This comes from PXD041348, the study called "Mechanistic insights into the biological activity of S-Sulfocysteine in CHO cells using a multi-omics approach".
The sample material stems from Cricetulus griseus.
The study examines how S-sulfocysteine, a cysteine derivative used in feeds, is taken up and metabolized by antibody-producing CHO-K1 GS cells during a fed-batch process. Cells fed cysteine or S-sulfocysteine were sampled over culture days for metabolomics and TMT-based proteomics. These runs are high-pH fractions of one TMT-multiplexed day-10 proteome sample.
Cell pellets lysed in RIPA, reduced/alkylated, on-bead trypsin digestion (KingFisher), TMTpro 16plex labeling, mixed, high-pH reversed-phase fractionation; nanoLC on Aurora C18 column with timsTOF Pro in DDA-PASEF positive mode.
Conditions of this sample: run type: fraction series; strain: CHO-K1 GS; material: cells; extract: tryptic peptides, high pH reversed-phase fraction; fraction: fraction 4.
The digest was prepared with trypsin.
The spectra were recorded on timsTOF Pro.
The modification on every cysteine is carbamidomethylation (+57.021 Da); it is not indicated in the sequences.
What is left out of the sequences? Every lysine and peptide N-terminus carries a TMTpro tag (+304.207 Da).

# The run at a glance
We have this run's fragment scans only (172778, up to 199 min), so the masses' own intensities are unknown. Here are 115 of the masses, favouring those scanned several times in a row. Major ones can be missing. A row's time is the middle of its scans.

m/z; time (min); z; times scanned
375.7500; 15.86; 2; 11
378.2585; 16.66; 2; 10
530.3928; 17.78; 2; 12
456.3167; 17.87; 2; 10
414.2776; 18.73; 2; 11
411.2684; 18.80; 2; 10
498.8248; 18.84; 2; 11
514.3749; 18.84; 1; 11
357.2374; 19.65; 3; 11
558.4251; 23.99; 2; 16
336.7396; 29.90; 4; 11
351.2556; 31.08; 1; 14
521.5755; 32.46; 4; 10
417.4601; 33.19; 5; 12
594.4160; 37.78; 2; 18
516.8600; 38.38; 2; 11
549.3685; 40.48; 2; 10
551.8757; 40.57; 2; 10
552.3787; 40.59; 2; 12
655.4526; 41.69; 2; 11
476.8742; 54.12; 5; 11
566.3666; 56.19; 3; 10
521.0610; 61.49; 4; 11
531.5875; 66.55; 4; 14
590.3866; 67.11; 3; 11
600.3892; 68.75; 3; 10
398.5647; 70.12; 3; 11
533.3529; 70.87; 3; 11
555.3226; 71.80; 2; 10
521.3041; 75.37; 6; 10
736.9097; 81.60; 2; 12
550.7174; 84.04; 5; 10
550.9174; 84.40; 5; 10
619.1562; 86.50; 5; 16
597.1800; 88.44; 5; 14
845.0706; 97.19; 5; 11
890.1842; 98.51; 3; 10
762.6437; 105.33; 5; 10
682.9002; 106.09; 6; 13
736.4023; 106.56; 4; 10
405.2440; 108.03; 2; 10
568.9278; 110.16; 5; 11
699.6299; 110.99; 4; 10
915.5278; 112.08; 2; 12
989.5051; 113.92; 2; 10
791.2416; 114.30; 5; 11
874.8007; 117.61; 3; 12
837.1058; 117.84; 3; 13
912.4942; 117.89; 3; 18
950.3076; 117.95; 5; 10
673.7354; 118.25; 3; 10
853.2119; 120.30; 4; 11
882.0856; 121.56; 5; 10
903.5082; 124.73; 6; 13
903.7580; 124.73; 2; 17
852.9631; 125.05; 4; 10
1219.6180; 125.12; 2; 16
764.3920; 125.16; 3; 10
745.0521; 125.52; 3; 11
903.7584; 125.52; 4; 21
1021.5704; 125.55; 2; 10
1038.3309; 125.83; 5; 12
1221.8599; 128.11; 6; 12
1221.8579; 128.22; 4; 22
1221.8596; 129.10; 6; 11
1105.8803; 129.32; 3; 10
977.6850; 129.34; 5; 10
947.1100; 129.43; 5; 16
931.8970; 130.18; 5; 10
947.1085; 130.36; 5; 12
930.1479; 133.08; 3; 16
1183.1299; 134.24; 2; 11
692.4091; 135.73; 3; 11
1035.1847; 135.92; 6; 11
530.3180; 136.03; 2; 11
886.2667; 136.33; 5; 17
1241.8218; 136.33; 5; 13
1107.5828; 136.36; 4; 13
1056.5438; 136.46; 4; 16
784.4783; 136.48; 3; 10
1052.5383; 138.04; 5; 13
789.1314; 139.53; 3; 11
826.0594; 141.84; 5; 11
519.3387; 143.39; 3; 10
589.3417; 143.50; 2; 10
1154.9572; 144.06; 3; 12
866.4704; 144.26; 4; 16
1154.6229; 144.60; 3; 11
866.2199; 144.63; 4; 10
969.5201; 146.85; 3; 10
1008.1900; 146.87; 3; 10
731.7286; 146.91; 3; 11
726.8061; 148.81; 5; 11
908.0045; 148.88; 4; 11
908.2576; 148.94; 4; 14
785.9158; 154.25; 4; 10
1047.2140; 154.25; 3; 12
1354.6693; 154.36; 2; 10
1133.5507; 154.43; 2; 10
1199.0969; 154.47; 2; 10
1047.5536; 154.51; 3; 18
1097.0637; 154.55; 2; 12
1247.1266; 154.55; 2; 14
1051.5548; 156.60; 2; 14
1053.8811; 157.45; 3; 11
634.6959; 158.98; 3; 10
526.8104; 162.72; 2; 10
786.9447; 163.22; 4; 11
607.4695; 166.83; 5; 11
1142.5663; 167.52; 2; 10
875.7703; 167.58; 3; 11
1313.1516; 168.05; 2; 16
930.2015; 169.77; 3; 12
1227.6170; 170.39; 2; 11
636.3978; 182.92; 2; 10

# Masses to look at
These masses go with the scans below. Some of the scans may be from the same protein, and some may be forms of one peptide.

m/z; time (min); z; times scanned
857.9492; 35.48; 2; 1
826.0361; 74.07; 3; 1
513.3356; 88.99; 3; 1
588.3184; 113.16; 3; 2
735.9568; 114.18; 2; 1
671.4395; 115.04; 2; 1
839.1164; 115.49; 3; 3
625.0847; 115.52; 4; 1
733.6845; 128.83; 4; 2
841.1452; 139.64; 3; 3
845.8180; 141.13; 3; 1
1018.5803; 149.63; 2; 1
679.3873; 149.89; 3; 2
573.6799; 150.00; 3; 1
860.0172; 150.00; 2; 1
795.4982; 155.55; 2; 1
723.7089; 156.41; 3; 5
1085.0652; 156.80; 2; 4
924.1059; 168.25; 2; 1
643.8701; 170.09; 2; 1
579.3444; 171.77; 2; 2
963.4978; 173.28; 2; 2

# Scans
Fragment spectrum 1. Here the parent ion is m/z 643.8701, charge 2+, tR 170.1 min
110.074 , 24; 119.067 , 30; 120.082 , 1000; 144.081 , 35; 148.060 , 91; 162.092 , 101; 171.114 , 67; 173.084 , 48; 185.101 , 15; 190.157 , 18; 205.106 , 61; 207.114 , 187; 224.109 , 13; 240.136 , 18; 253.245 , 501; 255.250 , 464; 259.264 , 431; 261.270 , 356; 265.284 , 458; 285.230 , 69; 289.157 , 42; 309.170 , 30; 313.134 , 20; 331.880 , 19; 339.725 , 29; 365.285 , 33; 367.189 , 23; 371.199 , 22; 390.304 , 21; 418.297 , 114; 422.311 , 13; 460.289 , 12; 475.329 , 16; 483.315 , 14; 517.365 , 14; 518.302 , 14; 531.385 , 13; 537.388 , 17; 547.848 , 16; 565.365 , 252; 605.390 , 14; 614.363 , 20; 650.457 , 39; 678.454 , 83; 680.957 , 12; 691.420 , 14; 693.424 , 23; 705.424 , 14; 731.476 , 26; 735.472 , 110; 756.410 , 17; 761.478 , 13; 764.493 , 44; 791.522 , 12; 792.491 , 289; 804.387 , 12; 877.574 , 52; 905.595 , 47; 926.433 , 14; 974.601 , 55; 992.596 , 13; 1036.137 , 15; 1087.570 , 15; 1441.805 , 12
Candidates:
#1 LFIGGLSFE (confidence 99%)
What each peak is: 120.082 is imm. F | 792.491 is b5 | 565.365 is b2 | 418.297 is b1 | 735.472 is b4 | 148.060 is y1 | 678.454 is b3 | 974.601 is b7-H2O | 764.493 is a5 | 650.457 is a3 | 390.304 is a1

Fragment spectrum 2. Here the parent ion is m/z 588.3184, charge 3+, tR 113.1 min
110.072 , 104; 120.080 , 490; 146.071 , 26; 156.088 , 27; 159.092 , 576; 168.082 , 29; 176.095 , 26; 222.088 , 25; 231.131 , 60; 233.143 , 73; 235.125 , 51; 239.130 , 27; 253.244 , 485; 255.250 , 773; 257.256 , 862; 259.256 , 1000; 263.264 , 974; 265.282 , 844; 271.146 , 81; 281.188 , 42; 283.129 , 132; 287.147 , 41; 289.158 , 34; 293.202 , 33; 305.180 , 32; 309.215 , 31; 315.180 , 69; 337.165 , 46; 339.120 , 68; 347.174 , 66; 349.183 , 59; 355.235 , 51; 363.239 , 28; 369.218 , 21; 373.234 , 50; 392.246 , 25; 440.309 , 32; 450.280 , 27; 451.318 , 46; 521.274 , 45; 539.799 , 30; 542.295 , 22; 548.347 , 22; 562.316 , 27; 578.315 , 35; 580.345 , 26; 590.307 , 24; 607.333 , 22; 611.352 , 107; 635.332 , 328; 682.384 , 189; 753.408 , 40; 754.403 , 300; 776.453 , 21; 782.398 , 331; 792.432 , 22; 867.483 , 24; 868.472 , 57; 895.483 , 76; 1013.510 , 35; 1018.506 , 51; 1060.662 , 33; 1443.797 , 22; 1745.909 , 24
Candidates:
#1 SEGGFIWACK (confidence 99%)
What each peak is: 159.092 is imm. W | 120.080 is imm. F | 782.398 is b5 | 635.332 is b4 | 754.403 is a5 | 682.384 is y3 | 611.352 is y2 | 895.483 is b6 | 868.472 is y4 | 451.318 is y1 | 578.315 is b3 | 392.246 is b1 | 867.483 is a6 | 607.333 is a4

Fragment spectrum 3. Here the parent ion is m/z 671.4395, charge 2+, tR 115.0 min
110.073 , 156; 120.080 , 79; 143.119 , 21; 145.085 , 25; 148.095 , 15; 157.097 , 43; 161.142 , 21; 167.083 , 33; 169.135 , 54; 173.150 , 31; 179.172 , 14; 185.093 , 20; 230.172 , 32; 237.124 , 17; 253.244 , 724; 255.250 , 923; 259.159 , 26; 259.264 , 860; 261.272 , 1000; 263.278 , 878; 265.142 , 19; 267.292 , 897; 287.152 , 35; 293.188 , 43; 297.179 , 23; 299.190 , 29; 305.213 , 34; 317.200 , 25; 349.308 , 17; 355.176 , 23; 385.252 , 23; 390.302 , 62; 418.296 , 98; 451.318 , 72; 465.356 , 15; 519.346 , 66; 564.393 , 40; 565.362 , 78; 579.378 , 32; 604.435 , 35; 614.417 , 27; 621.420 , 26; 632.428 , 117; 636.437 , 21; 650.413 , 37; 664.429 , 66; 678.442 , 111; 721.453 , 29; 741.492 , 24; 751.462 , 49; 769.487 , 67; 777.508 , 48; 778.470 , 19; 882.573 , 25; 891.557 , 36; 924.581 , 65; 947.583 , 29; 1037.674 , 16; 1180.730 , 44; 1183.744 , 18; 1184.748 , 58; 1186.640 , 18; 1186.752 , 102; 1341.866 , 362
Candidates:
#1 LFVGGIK (confidence 40%)
#2 IFVGGIK (confidence 25%)
#3 LFVGGLK (confidence 25%)
Mass alone cannot separate the I and L versions.
What each peak is (first sequence): 1341.866 is precursor | 678.442 is y4 | 418.296 is b1 | 120.080 is imm. F | 565.362 is b2 | 451.318 is y1 | 664.429 is b3 | 924.581 is y6 | 390.302 is a1 | 777.508 is y5 | 564.393 is y2 | 891.557 is b6 | 305.213 is intact tag | 721.453 is b4 | 621.420 is y3 | 636.437 is a3 | 778.470 is b5

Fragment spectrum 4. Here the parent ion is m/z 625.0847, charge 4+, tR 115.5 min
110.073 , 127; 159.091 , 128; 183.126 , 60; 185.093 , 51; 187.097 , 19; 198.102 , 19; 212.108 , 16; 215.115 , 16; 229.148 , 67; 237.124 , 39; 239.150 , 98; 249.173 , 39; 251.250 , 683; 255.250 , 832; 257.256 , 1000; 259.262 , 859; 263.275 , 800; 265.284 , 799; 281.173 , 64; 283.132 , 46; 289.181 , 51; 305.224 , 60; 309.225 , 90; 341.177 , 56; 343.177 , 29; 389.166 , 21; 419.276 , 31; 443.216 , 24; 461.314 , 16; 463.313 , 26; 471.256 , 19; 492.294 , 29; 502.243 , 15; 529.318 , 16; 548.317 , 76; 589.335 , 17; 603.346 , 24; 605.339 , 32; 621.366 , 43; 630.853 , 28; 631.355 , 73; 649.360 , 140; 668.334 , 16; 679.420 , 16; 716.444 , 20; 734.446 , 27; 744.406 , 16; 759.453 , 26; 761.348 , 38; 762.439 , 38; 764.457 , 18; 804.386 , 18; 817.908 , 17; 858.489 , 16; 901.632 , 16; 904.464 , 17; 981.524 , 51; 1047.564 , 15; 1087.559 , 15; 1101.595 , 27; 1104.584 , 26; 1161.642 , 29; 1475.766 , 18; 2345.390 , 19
Candidates:
#1 WGTLTDCVVMRDPQT[-18.0106]K (confidence 30%)
#2 WGTLTDCVVMRD[-18.0106]PQTK (confidence 5%)
#3 anything else (confidence 65%)
The site of the modification is ambiguous.
What each peak is (first sequence): 649.360 is b3 | 159.091 is imm. W | 548.317 is b2 | 631.355 is b3-H2O | 621.366 is a3 | 762.439 is b4 | 1161.642 is y7 | 630.853 is y8 2+ | 734.446 is a4 | 817.908 is y11 2+

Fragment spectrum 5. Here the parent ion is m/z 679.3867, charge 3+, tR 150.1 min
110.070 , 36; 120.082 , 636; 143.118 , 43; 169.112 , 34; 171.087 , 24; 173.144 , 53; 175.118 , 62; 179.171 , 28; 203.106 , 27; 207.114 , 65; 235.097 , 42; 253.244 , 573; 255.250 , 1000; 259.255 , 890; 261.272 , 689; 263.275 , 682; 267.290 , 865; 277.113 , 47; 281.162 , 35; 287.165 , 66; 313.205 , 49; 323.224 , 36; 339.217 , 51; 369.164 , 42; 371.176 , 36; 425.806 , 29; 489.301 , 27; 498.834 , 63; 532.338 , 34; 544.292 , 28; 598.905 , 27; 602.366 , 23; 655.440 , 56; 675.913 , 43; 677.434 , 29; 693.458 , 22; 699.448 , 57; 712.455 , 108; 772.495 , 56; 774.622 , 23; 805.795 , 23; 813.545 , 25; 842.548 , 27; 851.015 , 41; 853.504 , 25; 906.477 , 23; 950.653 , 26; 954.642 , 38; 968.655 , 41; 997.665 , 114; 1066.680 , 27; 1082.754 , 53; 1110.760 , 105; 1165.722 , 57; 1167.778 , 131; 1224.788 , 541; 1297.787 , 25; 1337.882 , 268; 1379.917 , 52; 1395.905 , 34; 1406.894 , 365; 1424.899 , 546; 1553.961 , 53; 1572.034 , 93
Candidates:
#1 KLFIGGLSFETTD (confidence 99%)
What each peak is: 120.082 is imm. F | 1424.899 is b8 | 1224.788 is b6 | 1406.894 is b8-H2O | 1337.882 is b7 | 1167.778 is b5 | 997.665 is b3 | 1110.760 is b4 | 1082.754 is a4 | 1553.961 is b9-H2O | 235.097 is y2 | 851.015 is b10 2+ | 425.806 is b2 2+

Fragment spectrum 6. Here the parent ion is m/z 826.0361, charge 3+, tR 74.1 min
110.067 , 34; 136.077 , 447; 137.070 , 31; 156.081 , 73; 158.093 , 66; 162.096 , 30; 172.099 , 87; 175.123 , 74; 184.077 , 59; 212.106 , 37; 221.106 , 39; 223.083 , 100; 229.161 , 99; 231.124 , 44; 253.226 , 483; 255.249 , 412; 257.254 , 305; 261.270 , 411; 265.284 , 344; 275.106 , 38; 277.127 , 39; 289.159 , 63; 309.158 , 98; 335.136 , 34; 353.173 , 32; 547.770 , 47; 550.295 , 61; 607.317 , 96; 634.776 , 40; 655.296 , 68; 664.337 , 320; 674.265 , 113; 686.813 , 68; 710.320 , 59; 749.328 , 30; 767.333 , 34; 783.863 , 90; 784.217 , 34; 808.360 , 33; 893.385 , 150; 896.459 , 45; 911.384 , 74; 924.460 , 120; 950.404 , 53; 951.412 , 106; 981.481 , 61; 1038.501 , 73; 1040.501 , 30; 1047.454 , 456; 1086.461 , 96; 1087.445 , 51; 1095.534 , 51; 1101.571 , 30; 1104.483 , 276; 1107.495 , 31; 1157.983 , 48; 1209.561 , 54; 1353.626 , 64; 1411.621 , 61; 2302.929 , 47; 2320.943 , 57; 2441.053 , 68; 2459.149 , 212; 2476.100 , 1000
Candidates:
#1 NMGGPYGGGNYGPGGS[-18.0106]GGSGGYGGR (confidence 85%)
#2 anything else (confidence 15%)
What each peak is: 2476.100 is precursor | 1047.454 is y13 | 136.077 is imm. Y | 664.337 is b4 | 1104.483 is y14 | 893.385 is y11 | 924.460 is b6 | 1086.461 is y14-H2O | 607.317 is b3 | 1038.501 is b8 | 158.093 is y1-NH3 | 289.159 is y3 | 1411.621 is b12-H2O | 550.295 is b2 | 981.481 is b7 | 710.320 is y8 | 1209.561 is b10 | 950.404 is y12 | 1087.445 is y14-NH3 | 1095.534 is b9 | 896.459 is a6 | 767.333 is y9 | 335.136 is int(GNY) | 749.328 is y9-H2O

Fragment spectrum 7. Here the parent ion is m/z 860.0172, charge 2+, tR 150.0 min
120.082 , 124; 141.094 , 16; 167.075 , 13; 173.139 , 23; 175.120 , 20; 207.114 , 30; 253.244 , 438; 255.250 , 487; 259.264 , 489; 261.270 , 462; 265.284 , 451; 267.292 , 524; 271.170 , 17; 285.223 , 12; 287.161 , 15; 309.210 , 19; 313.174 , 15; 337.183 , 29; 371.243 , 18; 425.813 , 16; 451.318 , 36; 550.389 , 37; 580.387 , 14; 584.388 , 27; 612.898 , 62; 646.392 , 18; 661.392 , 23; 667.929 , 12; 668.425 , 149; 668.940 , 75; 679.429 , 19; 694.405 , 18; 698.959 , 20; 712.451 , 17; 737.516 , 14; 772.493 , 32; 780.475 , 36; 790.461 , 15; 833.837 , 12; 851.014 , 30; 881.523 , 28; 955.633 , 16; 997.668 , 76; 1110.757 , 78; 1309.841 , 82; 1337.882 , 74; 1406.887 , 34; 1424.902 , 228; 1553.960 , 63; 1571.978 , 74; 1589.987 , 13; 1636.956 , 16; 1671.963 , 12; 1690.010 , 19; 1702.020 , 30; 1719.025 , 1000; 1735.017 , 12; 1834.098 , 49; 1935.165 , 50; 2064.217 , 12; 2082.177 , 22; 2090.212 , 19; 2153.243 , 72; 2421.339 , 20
Compared with scan 5, the neutral mass is about 317.12 Da lighter. Recurring here: scan 5's b3, b4, b7 and b8.
Candidates:
#1 KLFIGGLSFE (confidence 90%)
What each peak is: 1719.025 is precursor | 1424.902 is b8 | 120.082 is imm. F | 1110.757 is b4 | 997.668 is b3 | 1571.978 is b9 | 1337.882 is b7 | 1553.960 is b9-H2O | 612.898 is b6 2+ | 1406.887 is b8-H2O | 851.014 is precursor-H2O 2+ | 584.388 is b5 2+ | 737.516 is b1

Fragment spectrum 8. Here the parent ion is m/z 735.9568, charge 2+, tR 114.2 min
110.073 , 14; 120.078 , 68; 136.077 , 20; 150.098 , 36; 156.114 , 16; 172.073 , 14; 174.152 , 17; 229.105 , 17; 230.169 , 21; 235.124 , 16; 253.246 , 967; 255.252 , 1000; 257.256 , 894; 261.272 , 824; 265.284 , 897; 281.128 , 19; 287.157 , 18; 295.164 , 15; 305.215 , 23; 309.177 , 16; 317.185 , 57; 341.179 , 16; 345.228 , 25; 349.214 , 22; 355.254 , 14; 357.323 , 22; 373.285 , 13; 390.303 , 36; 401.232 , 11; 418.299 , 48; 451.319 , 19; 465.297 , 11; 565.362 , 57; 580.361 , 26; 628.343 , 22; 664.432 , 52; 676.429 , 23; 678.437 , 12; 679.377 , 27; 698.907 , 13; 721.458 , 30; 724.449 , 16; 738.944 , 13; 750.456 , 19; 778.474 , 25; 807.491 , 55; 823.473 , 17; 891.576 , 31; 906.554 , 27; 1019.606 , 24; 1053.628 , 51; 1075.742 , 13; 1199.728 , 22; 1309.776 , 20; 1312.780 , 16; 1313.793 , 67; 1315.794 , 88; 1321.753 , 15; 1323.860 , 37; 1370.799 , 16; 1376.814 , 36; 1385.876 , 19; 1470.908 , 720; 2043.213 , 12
Candidates:
#1 IFVGGIKE (confidence 65%)
#2 LFVGGIKE (confidence 25%)
Mass alone cannot separate the I and L versions.
What each peak is (first sequence): 1470.908 is precursor | 120.078 is imm. F | 565.362 is b2 | 807.491 is y5 | 664.432 is b3 | 1053.628 is y7 | 418.299 is b1 | 1323.860 is b7 | 390.303 is a1 | 891.576 is b6 | 721.458 is b4 | 906.554 is y6 | 580.361 is y2 | 778.474 is b5 | 305.215 is intact tag | 676.429 is y3-NH3 | 750.456 is y4

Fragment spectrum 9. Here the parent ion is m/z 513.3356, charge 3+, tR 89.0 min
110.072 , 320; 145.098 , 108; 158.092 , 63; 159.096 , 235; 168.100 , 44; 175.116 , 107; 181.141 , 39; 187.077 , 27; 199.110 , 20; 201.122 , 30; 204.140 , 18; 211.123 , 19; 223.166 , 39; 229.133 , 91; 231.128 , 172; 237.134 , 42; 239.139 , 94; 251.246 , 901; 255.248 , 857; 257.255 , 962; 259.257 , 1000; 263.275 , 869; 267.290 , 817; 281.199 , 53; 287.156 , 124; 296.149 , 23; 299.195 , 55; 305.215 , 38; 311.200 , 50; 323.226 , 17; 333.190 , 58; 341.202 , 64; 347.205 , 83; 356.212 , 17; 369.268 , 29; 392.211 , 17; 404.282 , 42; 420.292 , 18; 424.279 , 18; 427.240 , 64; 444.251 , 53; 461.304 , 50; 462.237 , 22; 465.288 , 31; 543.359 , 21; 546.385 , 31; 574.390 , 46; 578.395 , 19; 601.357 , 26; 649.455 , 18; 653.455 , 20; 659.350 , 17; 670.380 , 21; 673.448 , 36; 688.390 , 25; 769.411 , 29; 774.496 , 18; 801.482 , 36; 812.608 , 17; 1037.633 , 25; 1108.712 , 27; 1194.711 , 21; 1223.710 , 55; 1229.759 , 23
Candidates: unknown

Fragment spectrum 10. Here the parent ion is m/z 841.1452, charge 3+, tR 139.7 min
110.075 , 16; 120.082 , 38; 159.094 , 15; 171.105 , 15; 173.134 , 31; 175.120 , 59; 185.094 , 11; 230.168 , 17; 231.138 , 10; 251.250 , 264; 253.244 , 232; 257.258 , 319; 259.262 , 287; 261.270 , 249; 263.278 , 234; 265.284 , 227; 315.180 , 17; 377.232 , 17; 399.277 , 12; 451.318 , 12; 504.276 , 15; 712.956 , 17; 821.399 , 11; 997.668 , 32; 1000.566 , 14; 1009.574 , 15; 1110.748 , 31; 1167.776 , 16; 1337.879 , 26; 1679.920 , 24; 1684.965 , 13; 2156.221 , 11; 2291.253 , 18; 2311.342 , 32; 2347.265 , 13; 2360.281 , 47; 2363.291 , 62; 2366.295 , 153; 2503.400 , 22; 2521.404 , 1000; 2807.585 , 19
Relative to scan 5, the neutral mass is about 485.28 Da heavier. The peaks in common include that scan's b3, b4, b5 and b7.
Candidates:
#1 KLFIGGLSFETTDESLR (confidence 90%)
What each peak is: 2521.404 is precursor | 175.120 is y1 | 120.082 is imm. F | 997.668 is b3 | 1110.748 is b4 | 1337.879 is b7 | 712.956 is b8 2+ | 1167.776 is b5 | 504.276 is y4 | 1009.574 is b13 2+ | 1000.566 is b13-H2O 2+ | 821.399 is y7

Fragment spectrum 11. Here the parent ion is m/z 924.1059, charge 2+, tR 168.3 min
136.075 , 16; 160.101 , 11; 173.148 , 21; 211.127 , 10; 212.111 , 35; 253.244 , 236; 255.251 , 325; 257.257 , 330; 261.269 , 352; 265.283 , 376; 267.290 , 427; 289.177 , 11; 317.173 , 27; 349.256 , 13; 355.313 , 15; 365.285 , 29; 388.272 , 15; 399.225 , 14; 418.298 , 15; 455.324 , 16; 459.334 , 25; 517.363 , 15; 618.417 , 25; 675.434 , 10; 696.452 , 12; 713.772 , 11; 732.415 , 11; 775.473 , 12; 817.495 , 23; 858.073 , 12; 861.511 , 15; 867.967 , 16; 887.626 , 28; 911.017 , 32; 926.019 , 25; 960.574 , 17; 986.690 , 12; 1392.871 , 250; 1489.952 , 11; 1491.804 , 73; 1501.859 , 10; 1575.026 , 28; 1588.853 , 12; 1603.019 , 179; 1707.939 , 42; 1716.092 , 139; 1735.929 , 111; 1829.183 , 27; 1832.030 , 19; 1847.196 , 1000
Candidates:
#1 LVTGWVKPIII (confidence 99%)
What each peak is: 1847.196 is precursor | 1392.871 is b7 | 1603.019 is b9 | 1716.092 is b10 | 887.626 is y5 | 1575.026 is a9 | 618.417 is b3 | 960.574 is b6 | 455.324 is y4 | 418.298 is b1 | 861.511 is b5 | 517.363 is b2 | 986.690 is y6 | 1489.952 is b8 | 675.434 is b4

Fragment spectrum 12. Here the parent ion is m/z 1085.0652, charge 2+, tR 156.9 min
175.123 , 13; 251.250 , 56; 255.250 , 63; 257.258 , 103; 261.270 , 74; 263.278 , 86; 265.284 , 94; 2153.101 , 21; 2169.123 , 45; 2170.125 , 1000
Candidates:
#1 GQETSTNPIASIFAWSR (confidence 60%)
#2 anything else (confidence 40%)
What each peak is: 2169.123 is precursor

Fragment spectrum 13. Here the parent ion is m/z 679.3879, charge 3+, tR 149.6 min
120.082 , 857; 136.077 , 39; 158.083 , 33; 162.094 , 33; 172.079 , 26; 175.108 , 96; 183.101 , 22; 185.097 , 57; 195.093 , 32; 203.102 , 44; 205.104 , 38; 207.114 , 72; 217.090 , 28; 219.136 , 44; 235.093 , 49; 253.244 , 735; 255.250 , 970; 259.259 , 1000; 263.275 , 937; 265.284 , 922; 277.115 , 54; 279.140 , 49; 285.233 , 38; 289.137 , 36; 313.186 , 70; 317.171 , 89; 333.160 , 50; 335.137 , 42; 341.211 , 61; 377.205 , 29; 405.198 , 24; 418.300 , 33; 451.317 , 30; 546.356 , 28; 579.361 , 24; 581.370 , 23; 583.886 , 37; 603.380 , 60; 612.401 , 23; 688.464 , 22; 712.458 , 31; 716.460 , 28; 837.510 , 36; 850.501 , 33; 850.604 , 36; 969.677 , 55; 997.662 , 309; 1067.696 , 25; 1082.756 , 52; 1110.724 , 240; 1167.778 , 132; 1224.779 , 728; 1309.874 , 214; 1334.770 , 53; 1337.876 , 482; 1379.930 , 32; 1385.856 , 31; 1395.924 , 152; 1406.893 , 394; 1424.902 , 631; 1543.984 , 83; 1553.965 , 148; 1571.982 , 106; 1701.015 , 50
The same precursor as scan 5. Shared peaks include that scan's b3, b5, b6, b7, b8 and y2.
Candidates:
#1 KLFIGGLSFETTD (confidence 98%)
What each peak is: 120.082 is imm. F | 1224.779 is b6 | 1424.902 is b8 | 1337.876 is b7 | 1406.893 is b8-H2O | 997.662 is b3 | 1309.874 is a7 | 1553.965 is b9-H2O | 1167.778 is b5 | 1571.982 is b9 | 1543.984 is a9 | 969.677 is a3 | 1701.015 is b10 | 235.093 is y2 | 850.604 is b2

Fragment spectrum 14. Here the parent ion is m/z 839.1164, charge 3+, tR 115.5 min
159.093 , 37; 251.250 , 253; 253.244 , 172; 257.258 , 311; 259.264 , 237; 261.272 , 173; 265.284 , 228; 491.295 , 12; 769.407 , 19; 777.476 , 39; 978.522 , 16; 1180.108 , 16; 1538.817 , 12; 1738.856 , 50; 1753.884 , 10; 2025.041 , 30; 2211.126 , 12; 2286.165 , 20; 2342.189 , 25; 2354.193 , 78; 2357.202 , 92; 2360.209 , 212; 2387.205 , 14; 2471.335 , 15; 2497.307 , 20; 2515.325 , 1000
Candidates:
#1 WGTLTDCVVMRDPQTK (confidence 90%)
What each peak is: 2515.325 is precursor | 1738.856 is b12 | 777.476 is y4 | 159.093 is imm. W | 2025.041 is y15 | 769.407 is y10 2+ | 978.522 is b6 | 491.295 is b1 | 1753.884 is y12

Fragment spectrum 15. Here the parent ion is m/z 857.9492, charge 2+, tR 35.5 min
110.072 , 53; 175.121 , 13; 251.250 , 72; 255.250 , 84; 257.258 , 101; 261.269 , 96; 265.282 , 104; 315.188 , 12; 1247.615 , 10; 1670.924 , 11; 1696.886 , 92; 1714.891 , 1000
Candidates:
#1 YHTINGHNAEVR (confidence 60%)
#2 anything else (confidence 40%)
What each peak is: 1714.891 is precursor | 110.072 is imm. H | 175.121 is y1 | 1247.615 is y11

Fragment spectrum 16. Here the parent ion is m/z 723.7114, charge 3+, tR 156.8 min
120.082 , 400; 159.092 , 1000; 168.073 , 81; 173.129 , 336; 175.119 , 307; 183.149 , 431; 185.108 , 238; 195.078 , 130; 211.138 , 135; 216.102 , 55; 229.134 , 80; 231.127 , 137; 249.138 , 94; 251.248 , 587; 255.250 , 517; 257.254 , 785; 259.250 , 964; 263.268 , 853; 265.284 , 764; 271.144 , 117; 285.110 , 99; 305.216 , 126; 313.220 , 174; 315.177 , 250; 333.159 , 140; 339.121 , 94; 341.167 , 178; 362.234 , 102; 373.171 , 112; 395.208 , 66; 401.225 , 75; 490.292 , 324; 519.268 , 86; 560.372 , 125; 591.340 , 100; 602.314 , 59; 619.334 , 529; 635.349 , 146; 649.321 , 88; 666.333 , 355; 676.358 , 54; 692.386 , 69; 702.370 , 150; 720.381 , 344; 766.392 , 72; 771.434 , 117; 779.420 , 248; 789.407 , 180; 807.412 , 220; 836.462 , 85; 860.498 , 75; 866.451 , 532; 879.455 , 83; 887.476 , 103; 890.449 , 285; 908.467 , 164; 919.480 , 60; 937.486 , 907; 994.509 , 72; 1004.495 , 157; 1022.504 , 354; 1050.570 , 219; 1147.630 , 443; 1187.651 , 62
Candidates:
#1 GQETSTNPIASIFAWSR (confidence 99%)
What each peak is: 159.092 is imm. W | 937.486 is y8 | 866.451 is y7 | 619.334 is b3 | 1147.630 is y10 | 120.082 is imm. F | 666.333 is y5 | 1022.504 is b7 | 720.381 is b4 | 490.292 is b2 | 175.119 is y1 | 890.449 is b6-H2O | 779.420 is y6 | 807.412 is b5 | 1050.570 is y9 | 789.407 is b5-H2O | 908.467 is b6 | 1004.495 is b7-H2O | 702.370 is b4-H2O | 305.216 is intact tag | 362.234 is b1 | 591.340 is a3 | 519.268 is y4 | 994.509 is a7 | 692.386 is a4 | 919.480 is y8-H2O | 602.314 is b3-NH3 | 216.102 is y3-NH3 2+

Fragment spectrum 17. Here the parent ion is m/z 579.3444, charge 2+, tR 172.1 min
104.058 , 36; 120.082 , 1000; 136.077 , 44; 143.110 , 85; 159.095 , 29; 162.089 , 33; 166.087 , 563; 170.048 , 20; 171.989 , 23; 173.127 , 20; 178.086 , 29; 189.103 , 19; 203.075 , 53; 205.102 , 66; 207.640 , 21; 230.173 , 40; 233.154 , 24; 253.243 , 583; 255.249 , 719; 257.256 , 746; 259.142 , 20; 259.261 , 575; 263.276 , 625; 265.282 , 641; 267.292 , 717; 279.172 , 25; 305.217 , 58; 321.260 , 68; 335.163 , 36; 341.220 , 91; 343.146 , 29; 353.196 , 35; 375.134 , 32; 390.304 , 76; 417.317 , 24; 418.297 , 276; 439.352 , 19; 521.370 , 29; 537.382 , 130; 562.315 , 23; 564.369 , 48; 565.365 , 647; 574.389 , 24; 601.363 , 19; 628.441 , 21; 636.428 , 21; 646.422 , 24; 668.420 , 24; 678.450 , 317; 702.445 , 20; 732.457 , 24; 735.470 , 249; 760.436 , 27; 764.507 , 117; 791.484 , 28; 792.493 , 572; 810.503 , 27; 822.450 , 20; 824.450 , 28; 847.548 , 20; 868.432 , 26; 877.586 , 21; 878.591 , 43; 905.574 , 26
Relative to scan 1, this peptide measures about 129.05 Da lighter. Recurring here: that scan's b1, b2, b3, b4 and b5.
Candidates:
#1 LFIGGLSF (confidence 99%)
What each peak is: 120.082 is imm. F | 565.365 is b2 | 792.493 is b5 | 166.087 is y1 | 678.450 is b3 | 418.297 is b1 | 735.470 is b4 | 341.220 is int(IGGL) | 390.304 is a1 | 905.574 is b6 | 877.586 is a6

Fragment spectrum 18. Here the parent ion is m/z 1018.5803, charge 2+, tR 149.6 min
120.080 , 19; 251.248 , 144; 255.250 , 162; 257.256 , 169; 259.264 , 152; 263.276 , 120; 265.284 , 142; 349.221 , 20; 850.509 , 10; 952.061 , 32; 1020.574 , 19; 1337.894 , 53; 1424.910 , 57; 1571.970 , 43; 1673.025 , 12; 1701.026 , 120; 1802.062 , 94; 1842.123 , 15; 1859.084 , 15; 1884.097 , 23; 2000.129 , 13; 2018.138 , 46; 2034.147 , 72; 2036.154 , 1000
Same neutral mass as scan 13, at another charge and at about the same time. Recurring here: scan 13's b7, b8, b9 and b10.
Candidates:
#1 KLFIGGLSFETTD (confidence 99%)
What each peak is: 2036.154 is precursor | 1701.026 is b10 | 1802.062 is b11 | 1424.910 is b8 | 1337.894 is b7 | 1571.970 is b9 | 952.061 is b12 2+ | 120.080 is imm. F | 1673.025 is a10

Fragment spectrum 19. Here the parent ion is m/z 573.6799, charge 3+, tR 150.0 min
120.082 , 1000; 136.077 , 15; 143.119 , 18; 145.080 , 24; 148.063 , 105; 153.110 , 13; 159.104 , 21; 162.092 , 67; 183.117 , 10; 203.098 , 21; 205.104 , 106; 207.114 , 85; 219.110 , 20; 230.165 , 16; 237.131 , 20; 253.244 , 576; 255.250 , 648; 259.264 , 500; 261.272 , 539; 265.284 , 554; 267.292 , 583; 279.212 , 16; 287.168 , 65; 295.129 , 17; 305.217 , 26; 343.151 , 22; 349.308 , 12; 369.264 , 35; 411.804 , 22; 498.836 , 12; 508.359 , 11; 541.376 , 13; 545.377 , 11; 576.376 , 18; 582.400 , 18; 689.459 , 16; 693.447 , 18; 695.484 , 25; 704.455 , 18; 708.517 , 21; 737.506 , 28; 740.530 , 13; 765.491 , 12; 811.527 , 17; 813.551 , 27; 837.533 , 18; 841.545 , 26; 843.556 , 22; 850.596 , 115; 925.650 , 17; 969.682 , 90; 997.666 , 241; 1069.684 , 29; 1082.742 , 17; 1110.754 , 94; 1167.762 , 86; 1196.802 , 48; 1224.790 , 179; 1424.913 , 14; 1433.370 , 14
The same neutral mass as scan 7, in a different charge state and at about the same time. Shared peaks include scan 7's b1, b3, b4 and b8.
Candidates:
#1 KLFIGGLSFE (confidence 99%)
What each peak is: 120.082 is imm. F | 997.666 is b3 | 1224.790 is b6 | 850.596 is b2 | 148.063 is y1 | 1110.754 is b4 | 969.682 is a3 | 1167.762 is b5 | 1196.802 is a6 | 369.264 is b1 2+ | 737.506 is b1 | 704.455 is b8-NH3 2+ | 295.129 is y2 | 1424.913 is b8

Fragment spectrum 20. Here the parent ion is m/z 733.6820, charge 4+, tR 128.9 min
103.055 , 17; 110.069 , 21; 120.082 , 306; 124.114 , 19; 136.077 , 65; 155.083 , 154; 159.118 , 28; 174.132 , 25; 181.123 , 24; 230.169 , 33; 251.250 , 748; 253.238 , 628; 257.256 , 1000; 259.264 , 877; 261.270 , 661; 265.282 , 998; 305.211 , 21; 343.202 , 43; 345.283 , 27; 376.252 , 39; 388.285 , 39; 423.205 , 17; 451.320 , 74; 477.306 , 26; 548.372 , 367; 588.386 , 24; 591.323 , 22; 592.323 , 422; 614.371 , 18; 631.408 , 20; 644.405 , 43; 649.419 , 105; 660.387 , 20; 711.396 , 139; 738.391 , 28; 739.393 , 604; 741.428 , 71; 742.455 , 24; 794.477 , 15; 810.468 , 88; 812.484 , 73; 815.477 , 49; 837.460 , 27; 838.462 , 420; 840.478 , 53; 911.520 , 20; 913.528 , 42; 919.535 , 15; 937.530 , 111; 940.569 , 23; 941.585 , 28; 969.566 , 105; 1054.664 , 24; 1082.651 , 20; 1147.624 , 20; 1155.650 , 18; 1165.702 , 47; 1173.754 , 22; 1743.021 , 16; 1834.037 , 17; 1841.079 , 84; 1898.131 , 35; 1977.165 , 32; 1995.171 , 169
Candidates:
#1 ATDFVVPGPGKVEITYTPK (confidence 99%)
What each peak is: 739.393 is b4 | 592.323 is b3 | 838.462 is b5 | 548.372 is y2 | 120.082 is imm. F | 1995.171 is y13 | 711.396 is a4 | 937.530 is b6 | 649.419 is y3 | 810.468 is a5 | 1841.079 is y11 | 451.320 is y1 | 812.484 is y4 | 136.077 is imm. Y | 644.405 is int(GPGK) | 913.528 is y5 | 376.252 is b1 | 1898.131 is y12 | 1977.165 is y13-H2O | 940.569 is y12-H2O 2+ | 631.408 is y3-H2O | 614.371 is y11 3+ | 1155.650 is y7 | 794.477 is y4-H2O

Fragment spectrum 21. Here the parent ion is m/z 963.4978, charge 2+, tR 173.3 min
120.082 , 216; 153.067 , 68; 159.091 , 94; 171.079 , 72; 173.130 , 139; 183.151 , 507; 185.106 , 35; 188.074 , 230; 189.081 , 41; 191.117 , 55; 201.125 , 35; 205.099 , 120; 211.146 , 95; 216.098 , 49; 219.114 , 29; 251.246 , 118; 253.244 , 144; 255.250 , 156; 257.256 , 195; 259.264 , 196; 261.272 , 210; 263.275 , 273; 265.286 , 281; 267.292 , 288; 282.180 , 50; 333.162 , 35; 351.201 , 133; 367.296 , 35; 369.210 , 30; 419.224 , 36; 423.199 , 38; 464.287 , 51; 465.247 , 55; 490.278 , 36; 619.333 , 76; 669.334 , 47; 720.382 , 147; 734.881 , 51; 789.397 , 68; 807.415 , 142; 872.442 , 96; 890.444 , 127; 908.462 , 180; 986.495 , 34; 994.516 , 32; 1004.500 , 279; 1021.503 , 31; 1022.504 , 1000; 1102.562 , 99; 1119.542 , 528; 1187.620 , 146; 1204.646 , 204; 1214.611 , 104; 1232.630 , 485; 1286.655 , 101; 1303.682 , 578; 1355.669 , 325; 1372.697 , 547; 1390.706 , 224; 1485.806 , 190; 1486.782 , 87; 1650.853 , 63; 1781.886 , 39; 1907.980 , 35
Against scan 16, the neutral mass is about 243.13 Da lighter. Recurring here: that scan's b3, b4, b5, b6 and b7. Shifted by that mass: scan 16's y5 to 423.199 (y3 here).
Candidates:
#1 GQETSTNPIASIFAW (confidence 99%)
What each peak is: 1022.504 is b7 | 1303.682 is b10 | 1372.697 is b11-H2O | 1119.542 is b8 | 1232.630 is b9 | 1004.500 is b7-H2O | 1390.706 is b11 | 120.082 is imm. F | 1204.646 is a9 | 1485.806 is b12-H2O | 908.462 is b6 | 720.382 is b4 | 807.415 is b5 | 890.444 is b6-H2O | 205.099 is y1 | 1214.611 is b9-H2O | 1286.655 is b10-NH3 | 1102.562 is y10-NH3 | 159.091 is imm. W | 1486.782 is b12-NH3 | 619.333 is b3 | 789.397 is b5-H2O | 1650.853 is b13 | 191.117 is int(FA-CO) | 282.180 is int(PIA) | 216.098 is int(TN) | 423.199 is y3 | 419.224 is int(ASIF) | 369.210 is int(PIAS) | 219.114 is int(FA)

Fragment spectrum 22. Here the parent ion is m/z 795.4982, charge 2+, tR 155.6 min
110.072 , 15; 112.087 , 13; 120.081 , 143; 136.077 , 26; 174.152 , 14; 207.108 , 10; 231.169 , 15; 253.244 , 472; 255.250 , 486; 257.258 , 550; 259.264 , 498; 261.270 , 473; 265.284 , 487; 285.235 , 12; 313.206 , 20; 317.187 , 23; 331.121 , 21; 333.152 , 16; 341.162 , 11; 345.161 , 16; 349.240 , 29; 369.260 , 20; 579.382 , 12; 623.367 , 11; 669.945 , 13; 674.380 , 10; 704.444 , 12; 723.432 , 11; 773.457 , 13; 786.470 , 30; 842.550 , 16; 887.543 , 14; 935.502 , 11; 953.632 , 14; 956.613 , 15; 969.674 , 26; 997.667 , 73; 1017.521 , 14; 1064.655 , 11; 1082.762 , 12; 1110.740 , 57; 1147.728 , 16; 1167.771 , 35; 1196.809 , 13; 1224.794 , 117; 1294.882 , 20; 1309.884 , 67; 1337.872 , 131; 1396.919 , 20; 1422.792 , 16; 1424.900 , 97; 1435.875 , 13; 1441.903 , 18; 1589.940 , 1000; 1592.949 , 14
Compared with scan 19, this peptide measures about 129.04 Da lighter. The peaks in common include that scan's b3, b4, b5, b6 and b8.
Candidates:
#1 KLFIGGLSF (confidence 75%)
#2 anything else (confidence 25%)
What each peak is: 120.081 is imm. F | 1337.872 is b7 | 1224.794 is b6 | 1424.900 is b8 | 997.667 is b3 | 1309.884 is a7 | 1110.740 is b4 | 1167.771 is b5 | 969.674 is a3 | 1396.919 is a8 | 704.444 is b8-NH3 2+

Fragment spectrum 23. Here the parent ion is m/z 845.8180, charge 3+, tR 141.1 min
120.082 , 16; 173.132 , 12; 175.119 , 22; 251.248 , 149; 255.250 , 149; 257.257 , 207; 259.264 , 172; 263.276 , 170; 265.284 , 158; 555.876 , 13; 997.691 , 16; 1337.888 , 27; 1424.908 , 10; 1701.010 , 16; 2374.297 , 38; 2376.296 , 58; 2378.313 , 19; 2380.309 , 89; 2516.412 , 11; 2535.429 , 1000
Candidates:
#1 KLFIGGLSFETTEESLR (confidence 90%)
What each peak is: 2535.429 is precursor | 1337.888 is b7 | 175.119 is y1 | 120.082 is imm. F | 1701.010 is b10 | 555.876 is b4 2+ | 1424.908 is b8

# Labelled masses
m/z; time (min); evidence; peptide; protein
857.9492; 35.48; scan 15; YHTINGHNAEVR (uncertain); Hnrnpa2b1, if the peptide is right
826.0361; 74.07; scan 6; NMGGPYGGGNYGPGGS[-18.0106]GGSGGYGGR; Hnrnpa2b1
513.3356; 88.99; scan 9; unassigned; -
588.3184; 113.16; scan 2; SEGGFIWACK; Idh1
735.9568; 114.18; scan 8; IFVGGIKE (I or L uncertain); Hnrnpa2b1
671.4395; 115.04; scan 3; LFVGGIK (I or L uncertain); Hnrnpa2b1
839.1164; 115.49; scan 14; WGTLTDCVVMRDPQTK; a variant or close relative of Hnrnpa2b1
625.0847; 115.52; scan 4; WGTLTDCVVMRDPQT[-18.0106]K (only a guess); a variant or close relative of Hnrnpa2b1, if the peptide is right
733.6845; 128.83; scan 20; ATDFVVPGPGKVEITYTPK; Idh1
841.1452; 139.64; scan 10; KLFIGGLSFETTDESLR; a variant or close relative of Hnrnpa2b1
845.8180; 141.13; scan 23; KLFIGGLSFETTEESLR; Hnrnpa2b1
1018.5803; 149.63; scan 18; KLFIGGLSFETTD; a variant or close relative of Hnrnpa2b1
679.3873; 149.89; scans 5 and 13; KLFIGGLSFETTD; a variant or close relative of Hnrnpa2b1
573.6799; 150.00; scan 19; KLFIGGLSFE; Hnrnpa2b1
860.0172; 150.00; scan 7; KLFIGGLSFE; Hnrnpa2b1
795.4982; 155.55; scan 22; KLFIGGLSF (uncertain); Hnrnpa2b1, if the peptide is right
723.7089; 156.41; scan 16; GQETSTNPIASIFAWSR; Idh1
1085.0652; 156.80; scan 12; GQETSTNPIASIFAWSR (uncertain); Idh1, if the peptide is right
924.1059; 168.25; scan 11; LVTGWVKPIII; Idh1
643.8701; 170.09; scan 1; LFIGGLSFE; Hnrnpa2b1
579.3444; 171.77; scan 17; LFIGGLSF; Hnrnpa2b1
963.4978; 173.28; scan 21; GQETSTNPIASIFAW; Idh1

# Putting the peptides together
- Scans 1, 3, 5, 6, 7, 8, 10, 13, 14, 17, 18, 19 and 23: 10 peptides of Heterogeneous nuclear ribonucleoproteins A2/B1 (Hnrnpa2b1, A0A8C2MXI6) or of its close relatives. Scans 4, 15 and 22 may belong here too.
- Scans 2, 11, 16, 20 and 21: 5 peptides of Isocitrate dehydrogenase [NADP] (Idh1, G3HU51). These scans cover residues 120-130, 141-159, 261-270 and 322-338 of its 414 residues. Scan 12 may belong here too.